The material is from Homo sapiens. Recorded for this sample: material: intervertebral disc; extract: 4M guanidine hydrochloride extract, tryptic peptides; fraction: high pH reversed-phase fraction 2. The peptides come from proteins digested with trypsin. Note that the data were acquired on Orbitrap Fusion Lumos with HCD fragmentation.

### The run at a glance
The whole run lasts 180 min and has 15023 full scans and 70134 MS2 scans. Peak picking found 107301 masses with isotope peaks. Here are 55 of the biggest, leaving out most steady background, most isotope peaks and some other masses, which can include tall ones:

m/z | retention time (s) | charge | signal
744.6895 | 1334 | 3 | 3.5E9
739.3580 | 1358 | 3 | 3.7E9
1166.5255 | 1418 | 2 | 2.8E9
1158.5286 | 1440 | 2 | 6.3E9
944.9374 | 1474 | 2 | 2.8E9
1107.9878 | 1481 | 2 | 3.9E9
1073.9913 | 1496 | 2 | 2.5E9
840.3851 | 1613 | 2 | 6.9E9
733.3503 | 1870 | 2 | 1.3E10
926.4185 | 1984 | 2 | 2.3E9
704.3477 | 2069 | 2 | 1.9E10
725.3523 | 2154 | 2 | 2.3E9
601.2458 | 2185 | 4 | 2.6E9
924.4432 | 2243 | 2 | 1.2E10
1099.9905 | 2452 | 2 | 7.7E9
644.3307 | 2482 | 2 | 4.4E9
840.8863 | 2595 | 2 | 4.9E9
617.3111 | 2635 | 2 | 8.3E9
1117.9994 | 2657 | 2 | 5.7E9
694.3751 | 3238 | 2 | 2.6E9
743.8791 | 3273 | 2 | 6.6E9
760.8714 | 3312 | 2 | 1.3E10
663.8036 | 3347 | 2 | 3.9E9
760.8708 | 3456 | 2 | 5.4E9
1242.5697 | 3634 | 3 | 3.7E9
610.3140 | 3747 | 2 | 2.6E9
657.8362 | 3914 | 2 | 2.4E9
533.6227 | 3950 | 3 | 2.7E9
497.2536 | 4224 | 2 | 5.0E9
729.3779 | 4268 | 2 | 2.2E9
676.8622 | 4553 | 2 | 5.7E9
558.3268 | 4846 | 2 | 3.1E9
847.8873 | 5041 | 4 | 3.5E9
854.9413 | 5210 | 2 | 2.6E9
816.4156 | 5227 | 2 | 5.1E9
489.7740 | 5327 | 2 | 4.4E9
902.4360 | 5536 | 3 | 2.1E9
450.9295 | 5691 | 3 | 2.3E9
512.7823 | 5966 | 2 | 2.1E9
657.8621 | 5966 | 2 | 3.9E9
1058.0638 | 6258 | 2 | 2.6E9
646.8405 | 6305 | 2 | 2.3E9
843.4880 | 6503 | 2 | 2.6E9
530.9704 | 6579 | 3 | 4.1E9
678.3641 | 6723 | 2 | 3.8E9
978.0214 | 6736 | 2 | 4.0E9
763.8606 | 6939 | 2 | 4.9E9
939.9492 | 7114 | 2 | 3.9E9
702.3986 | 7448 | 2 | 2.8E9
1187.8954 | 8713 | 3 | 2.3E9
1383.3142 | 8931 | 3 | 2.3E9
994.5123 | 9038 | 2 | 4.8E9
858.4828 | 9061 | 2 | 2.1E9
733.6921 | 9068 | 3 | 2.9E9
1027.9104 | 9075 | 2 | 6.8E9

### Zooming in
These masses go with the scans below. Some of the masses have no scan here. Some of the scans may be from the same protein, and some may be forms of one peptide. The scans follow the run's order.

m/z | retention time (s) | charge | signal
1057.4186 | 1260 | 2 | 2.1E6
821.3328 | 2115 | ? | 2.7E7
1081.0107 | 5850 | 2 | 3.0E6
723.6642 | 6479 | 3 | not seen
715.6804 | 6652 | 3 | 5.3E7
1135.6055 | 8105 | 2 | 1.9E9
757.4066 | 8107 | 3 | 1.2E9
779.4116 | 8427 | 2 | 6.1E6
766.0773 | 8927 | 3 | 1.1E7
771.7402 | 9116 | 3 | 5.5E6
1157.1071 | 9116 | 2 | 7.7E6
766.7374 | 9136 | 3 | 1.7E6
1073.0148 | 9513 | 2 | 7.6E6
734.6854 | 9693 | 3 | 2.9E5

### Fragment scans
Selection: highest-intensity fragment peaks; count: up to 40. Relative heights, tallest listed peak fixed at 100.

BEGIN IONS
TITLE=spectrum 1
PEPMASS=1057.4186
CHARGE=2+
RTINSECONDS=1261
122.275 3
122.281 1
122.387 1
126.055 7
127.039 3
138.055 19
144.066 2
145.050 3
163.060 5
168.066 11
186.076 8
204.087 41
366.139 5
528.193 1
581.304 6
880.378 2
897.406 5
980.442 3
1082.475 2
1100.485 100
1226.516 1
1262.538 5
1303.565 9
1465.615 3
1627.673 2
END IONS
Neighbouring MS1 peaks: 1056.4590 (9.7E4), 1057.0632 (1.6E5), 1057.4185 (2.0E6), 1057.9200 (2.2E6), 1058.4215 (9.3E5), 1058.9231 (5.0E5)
Rank 1: none found

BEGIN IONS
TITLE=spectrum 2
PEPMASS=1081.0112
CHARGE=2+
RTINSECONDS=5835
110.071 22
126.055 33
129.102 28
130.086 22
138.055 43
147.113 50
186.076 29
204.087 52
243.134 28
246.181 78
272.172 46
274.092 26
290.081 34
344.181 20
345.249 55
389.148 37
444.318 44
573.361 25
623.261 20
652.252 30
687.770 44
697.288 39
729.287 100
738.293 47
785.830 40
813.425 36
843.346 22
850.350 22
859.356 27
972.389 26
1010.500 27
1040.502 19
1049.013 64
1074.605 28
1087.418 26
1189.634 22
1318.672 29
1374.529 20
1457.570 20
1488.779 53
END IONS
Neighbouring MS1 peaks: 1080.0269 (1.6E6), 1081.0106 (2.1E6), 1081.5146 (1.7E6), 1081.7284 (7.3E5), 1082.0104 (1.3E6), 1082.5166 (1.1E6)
Rank 1: C(+57.02)EVM(+15.99)HGIEDSEATLEVVVK (confident)
Annotation:
110.071 → immonium H
129.102 → y1-H2O
130.086 → y1-NH3
147.113 → y1
243.134 → internal-IE
246.181 → y2
290.081 → b2
344.181 → internal-TLE
345.249 → y3
389.148 → b3
444.318 → y4
573.361 → y5
652.252 → b11 2+
687.770 → b12 2+
729.287 → b13-H2O 2+
738.293 → b13 2+
785.830 → b14-H2O 2+
813.425 → y15 2+
843.346 → b7
850.350 → b15-H2O 2+
859.356 → b15 2+
972.389 → b8
1049.013 → precursor-CH4SO 2+
1074.605 → y10
1087.418 → b9
1189.634 → y11
1318.672 → y12
1374.529 → b12
1457.570 → b13-H2O
1488.779 → y14

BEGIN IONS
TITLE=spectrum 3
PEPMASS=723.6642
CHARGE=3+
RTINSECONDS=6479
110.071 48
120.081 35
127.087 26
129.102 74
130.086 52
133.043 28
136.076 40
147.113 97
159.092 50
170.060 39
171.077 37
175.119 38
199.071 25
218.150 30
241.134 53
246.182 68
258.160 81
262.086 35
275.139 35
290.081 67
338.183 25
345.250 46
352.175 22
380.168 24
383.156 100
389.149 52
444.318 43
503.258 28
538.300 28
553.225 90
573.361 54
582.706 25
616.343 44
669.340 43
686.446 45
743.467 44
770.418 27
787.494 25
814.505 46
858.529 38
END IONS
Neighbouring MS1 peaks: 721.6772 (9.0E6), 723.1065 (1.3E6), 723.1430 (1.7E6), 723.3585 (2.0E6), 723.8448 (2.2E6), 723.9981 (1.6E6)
Compared with scan 2, the neutral mass is about 7.96 Da heavier. The peaks in common include that scan's b2, b3, y1, y2, y3, y4 and y5.
Rank 1: C(+57.02)EVMHGIEDSEATLEVVVK + an aluminium ion in place of three protons (+23.958 Da) (site open) (fairly confident)
Annotation:
110.071 → immonium H
129.102 → y1-H2O
130.086 → y1-NH3
133.043 → a1
147.113 → y1
246.182 → y2
262.086 → a2
290.081 → b2
345.250 → y3
389.149 → b3
444.318 → y4
573.361 → y5
582.706 → b10-H2O 2+
686.446 → y6
787.494 → y7
858.529 → y8

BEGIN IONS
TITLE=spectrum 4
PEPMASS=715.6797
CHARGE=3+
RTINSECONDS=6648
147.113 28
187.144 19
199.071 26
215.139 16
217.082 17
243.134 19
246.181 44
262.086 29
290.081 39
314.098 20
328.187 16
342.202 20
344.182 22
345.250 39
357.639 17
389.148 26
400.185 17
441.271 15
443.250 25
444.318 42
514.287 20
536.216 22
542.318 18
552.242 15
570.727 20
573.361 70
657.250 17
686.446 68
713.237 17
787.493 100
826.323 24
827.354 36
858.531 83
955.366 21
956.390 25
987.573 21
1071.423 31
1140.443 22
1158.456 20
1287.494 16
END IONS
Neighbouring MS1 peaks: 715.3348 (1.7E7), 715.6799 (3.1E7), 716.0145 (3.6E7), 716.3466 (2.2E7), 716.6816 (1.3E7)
Against scan 2, this peptide measures about 15.99 Da lighter. The peaks in common include scan 2's b2, b3, y1, y2, y3, y4 and y5. Shifted by that mass: scan 2's b7 to 827.354, b8 to 956.390, b9 to 1071.423.
Rank 1: C(+57.02)EVMHGIEDSEATLEVVVK (confident)
Annotation:
147.113 → y1
187.144 → internal-TL-CO
199.071 → internal-SE-H2O
215.139 → internal-TL
217.082 → internal-SE
243.134 → internal-IE
246.181 → y2
262.086 → a2
290.081 → b2
328.187 → internal-EVV
342.202 → internal-LEV
344.182 → internal-TLE
345.250 → y3
357.639 → b6 2+
389.148 → b3
441.271 → internal-LEVV
443.250 → internal-TLEV
444.318 → y4
536.216 → b9 2+
570.727 → b10-H2O 2+
573.361 → y5
657.250 → b5
686.446 → y6
787.493 → y7
827.354 → b7
858.531 → y8
956.390 → b8
987.573 → y9
1071.423 → b9
1140.443 → b10-H2O
1158.456 → b10
1287.494 → b11

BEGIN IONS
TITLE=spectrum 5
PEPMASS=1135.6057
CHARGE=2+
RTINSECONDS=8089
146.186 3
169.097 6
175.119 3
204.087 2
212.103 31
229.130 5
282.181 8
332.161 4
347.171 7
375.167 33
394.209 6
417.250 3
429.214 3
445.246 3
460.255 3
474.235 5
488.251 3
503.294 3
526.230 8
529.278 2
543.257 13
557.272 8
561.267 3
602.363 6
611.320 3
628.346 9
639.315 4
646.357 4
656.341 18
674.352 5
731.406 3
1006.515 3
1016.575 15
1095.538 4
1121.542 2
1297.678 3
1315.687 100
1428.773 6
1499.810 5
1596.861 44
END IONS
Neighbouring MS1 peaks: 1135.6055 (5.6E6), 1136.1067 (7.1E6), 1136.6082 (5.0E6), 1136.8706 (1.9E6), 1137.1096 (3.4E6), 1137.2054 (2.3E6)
Rank 1: VSLPNYPAIPSDATLEVQSLR (fairly confident)
Annotation:
169.097 → b2-H2O
175.119 → y1
212.103 → internal-PN
282.181 → b3-H2O
332.161 → internal-YPA
375.167 → internal-PNY
445.246 → internal-YPAI
488.251 → internal-LPNY
503.294 → y4
543.257 → internal-PNYPA
602.363 → y5
646.357 → a6
656.341 → b6-H2O
674.352 → b6
731.406 → y6
1016.575 → y9
1297.678 → y12-H2O
1315.687 → y12
1428.773 → y13
1499.810 → y14
1596.861 → y15

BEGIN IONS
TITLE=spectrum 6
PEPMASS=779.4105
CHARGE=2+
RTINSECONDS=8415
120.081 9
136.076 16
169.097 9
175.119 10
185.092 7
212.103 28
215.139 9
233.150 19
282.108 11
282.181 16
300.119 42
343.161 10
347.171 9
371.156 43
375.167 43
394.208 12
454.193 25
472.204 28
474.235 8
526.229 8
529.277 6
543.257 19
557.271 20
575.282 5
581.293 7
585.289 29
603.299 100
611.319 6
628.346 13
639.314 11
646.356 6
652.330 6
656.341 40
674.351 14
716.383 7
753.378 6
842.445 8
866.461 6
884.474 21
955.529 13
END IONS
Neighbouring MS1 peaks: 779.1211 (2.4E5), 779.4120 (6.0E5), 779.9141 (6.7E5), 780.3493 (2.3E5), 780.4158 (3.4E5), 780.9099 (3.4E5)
Compared with scan 5, this peptide measures about 712.39 Da lighter. Shared peaks include scan 5's b6. Moved by the same mass: scan 5's y12 to 603.299 (y6 here), y13 to 716.383 (y7 here), y15 to 884.474 (y9 here).
Rank 1: VSLPNYPAIPSDATL (fairly confident)
Annotation:
136.076 → immonium Y
169.097 → b2-H2O
185.092 → internal-PS
212.103 → internal-PN
215.139 → y2-H2O
233.150 → y2
282.108 → internal-PSD-H2O
282.181 → b3-H2O
300.119 → internal-PSD
371.156 → internal-PSDA
375.167 → internal-PNY
472.204 → internal-PSDAT
543.257 → internal-PNYPA
581.293 → internal-PAIPSD
585.289 → y6-H2O
603.299 → y6
646.356 → a6
656.341 → b6-H2O
674.351 → b6
716.383 → y7
842.445 → b8
866.461 → y9-H2O
884.474 → y9
955.529 → b9

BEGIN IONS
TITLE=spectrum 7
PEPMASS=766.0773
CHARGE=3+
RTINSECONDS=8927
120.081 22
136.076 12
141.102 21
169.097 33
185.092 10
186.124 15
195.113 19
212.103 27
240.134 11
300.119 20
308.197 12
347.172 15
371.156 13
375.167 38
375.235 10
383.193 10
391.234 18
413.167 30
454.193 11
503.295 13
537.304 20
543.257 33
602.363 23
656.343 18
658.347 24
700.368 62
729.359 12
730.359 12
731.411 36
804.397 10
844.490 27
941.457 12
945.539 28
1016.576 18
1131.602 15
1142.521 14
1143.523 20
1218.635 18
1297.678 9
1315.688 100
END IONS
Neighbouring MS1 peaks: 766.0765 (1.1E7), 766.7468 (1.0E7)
Relative to scan 5, the neutral mass is about 26.01 Da heavier. Shared peaks include scan 5's y4, y5, y6, y9 and y12. Shifted by that mass: scan 5's b6 to 700.368.
Rank 1: (+26.02)-VSLPNYPAIPSDATLEVQSLR (fairly confident)
Annotation:
136.076 → immonium Y
141.102 → internal-PA-CO
169.097 → internal-PA
185.092 → internal-PS
195.113 → b2-H2O
212.103 → internal-PN
300.119 → internal-PSD
308.197 → b3-H2O
371.156 → internal-PSDA
375.167 → internal-PNY
375.235 → y3
503.295 → y4
537.304 → b5
543.257 → internal-PNYPA
602.363 → y5
656.343 → internal-PNYPAI
658.347 → y12 2+
700.368 → b6
731.411 → y6
844.490 → y7
945.539 → y8
1016.576 → y9
1131.602 → y10
1218.635 → y11
1297.678 → y12-H2O
1315.688 → y12

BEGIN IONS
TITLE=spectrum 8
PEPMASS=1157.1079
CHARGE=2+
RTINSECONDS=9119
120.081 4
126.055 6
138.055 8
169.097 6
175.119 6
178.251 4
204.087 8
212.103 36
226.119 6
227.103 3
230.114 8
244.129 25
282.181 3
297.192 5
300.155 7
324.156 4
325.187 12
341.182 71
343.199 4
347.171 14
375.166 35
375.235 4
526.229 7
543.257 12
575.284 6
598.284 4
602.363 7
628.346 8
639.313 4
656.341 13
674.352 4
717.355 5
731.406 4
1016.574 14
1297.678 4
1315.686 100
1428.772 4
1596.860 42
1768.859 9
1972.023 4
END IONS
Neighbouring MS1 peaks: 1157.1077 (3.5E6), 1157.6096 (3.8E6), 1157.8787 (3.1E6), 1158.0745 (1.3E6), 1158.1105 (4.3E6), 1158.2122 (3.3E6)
Compared with scan 5, this peptide measures about 43.00 Da heavier. Shared peaks include scan 5's y1, y5, y6, y9, y12, y13 and y15. Moved by the same mass: that scan's b6 to 717.355.
Rank 1: (+43.01)-VSLPNYPAIPSDATLEVQSLR (fairly confident)
Annotation:
169.097 → internal-PA
175.119 → y1
212.103 → b2-H2O
230.114 → b2
282.181 → internal-PAI
325.187 → b3-H2O
343.199 → b3
375.166 → internal-PNY
375.235 → y3
543.257 → internal-PNYPA
602.363 → y5
656.341 → internal-PNYPAI
717.355 → b6
731.406 → y6
1016.574 → y9
1297.678 → y12-H2O
1315.686 → y12
1428.772 → y13
1596.860 → y15

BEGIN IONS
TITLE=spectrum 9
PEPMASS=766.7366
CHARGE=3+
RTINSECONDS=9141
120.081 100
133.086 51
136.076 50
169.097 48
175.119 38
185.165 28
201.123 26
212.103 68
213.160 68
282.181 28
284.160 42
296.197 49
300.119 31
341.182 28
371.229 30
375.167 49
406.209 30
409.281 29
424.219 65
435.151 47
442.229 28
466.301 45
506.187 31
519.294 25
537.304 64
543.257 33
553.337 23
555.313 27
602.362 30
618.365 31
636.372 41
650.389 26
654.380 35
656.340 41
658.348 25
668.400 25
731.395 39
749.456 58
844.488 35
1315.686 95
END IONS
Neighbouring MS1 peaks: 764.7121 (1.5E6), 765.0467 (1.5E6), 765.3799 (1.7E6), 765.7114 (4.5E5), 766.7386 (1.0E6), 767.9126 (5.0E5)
Rank 1: unknown

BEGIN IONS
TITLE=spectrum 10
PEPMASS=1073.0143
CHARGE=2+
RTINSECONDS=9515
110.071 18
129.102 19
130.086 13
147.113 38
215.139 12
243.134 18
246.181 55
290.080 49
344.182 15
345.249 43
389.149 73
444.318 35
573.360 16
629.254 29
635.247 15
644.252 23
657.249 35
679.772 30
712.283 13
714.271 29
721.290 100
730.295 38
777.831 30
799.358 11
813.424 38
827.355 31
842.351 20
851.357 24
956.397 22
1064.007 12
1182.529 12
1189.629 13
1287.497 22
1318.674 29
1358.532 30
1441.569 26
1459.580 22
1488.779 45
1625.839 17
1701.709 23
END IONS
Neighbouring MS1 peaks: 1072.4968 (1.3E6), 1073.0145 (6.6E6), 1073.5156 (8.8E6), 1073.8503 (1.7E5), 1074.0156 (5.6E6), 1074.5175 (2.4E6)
Same neutral mass as scan 4, at another charge, but 48 min later. Recurring here: scan 4's b7, b8, b11, y1, y2, y3, y4 and y5.
Rank 1: C(+57.02)EVMHGIEDSEATLEVVVK (confident)
Annotation:
110.071 → immonium H
129.102 → y1-H2O
130.086 → y1-NH3
147.113 → y1
215.139 → internal-TL
243.134 → internal-IE
246.181 → y2
290.080 → b2
344.182 → internal-TLE
345.249 → y3
389.149 → b3
444.318 → y4
573.360 → y5
629.254 → a5
635.247 → b11-H2O 2+
644.252 → b11 2+
657.249 → b5
679.772 → b12 2+
714.271 → b6
721.290 → b13-H2O 2+
730.295 → b13 2+
777.831 → b14-H2O 2+
799.358 → a7
813.424 → y15 2+
827.355 → b7
842.351 → b15-H2O 2+
851.357 → b15 2+
956.397 → b8
1064.007 → precursor-H2O 2+
1189.629 → y11
1287.497 → b11
1318.674 → y12
1358.532 → b12
1441.569 → b13-H2O
1459.580 → b13
1488.779 → y14
1625.839 → y15
1701.709 → b15

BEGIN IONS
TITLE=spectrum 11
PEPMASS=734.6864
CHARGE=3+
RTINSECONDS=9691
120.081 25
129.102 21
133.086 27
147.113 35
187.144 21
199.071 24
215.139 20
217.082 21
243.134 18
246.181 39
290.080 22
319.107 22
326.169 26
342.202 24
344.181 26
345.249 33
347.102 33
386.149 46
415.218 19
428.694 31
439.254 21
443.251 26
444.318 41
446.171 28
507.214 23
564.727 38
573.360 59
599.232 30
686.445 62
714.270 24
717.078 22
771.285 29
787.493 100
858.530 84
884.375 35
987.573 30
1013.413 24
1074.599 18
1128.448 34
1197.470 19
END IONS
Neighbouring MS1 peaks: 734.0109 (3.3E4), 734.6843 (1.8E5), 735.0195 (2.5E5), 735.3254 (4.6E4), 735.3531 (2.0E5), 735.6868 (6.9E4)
Compared with scan 4, the neutral mass is about 57.02 Da heavier. Recurring here: scan 4's y2, y3, y4, y5, y6, y7, y8 and y9. Moved by the same mass, divided by the ion's charge: scan 4's b2 to 347.102, b3 to 446.171, b5 to 714.270, b6 2+ to 386.149, b7 to 884.375.
Rank 1: (+57.02)-C(+57.02)EVMHGIEDSEATLEVVVK (tentative); alternatively C(+57.02)E(+57.02)VMHGIEDSEATLEVVVK (doubtful); alternatively C(+57.02)EVMH(+57.02)GIEDSEATLEVVVK (doubtful)
The fragments leave the site open.
Annotation for the first candidate:
129.102 → y1-H2O
147.113 → y1
187.144 → internal-TL-CO
199.071 → internal-SE-H2O
215.139 → internal-TL
217.082 → internal-SE
243.134 → internal-IE
246.181 → y2
319.107 → a2
326.169 → internal-TLE-H2O
342.202 → internal-LEV
344.181 → internal-TLE
345.249 → y3
347.102 → b2
386.149 → b6 2+
415.218 → internal-EATL
443.251 → internal-TLEV
444.318 → y4
446.171 → b3
507.214 → b8 2+
564.727 → b9 2+
573.360 → y5
599.232 → b10-H2O 2+
686.445 → y6
714.270 → b5
771.285 → b6
787.493 → y7
858.530 → y8
884.375 → b7
987.573 → y9
1013.413 → b8
1074.599 → y10
1128.448 → b9
1197.470 → b10-H2O

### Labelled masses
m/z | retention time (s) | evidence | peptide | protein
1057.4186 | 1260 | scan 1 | unlabelled | -
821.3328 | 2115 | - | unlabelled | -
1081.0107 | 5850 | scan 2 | C(+57.02)EVM(+15.99)HGIEDSEATLEVVVK | ACAN
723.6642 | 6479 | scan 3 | C(+57.02)EVMHGIEDSEATLEVVVK and an aluminium ion in place of three protons (+23.958 Da), position not fixed by the fragments | ACAN
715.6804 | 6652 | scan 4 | C(+57.02)EVMHGIEDSEATLEVVVK | ACAN
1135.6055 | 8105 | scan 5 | VSLPNYPAIPSDATLEVQSLR | ACAN
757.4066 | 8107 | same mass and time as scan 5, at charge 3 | VSLPNYPAIPSDATLEVQSLR | ACAN
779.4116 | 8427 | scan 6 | VSLPNYPAIPSDATL | ACAN
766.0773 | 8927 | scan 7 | (+26.02)-VSLPNYPAIPSDATLEVQSLR | ACAN
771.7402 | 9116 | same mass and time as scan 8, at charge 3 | (+43.01)-VSLPNYPAIPSDATLEVQSLR | ACAN
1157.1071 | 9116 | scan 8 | (+43.01)-VSLPNYPAIPSDATLEVQSLR | ACAN
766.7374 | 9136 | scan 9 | unlabelled | -
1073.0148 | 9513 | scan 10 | C(+57.02)EVMHGIEDSEATLEVVVK | ACAN
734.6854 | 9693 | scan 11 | (+57.02)-C(+57.02)EVMHGIEDSEATLEVVVK (uncertain) | ACAN, if the peptide is right

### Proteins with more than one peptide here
- Scans 2, 3, 4, 5, 6, 7, 8 and 10: 3 peptides of Aggrecan core protein (ACAN, P16112). These scans cover residues 104-124 and 133-151 of its 2530 residues. Scan 11 may belong here too.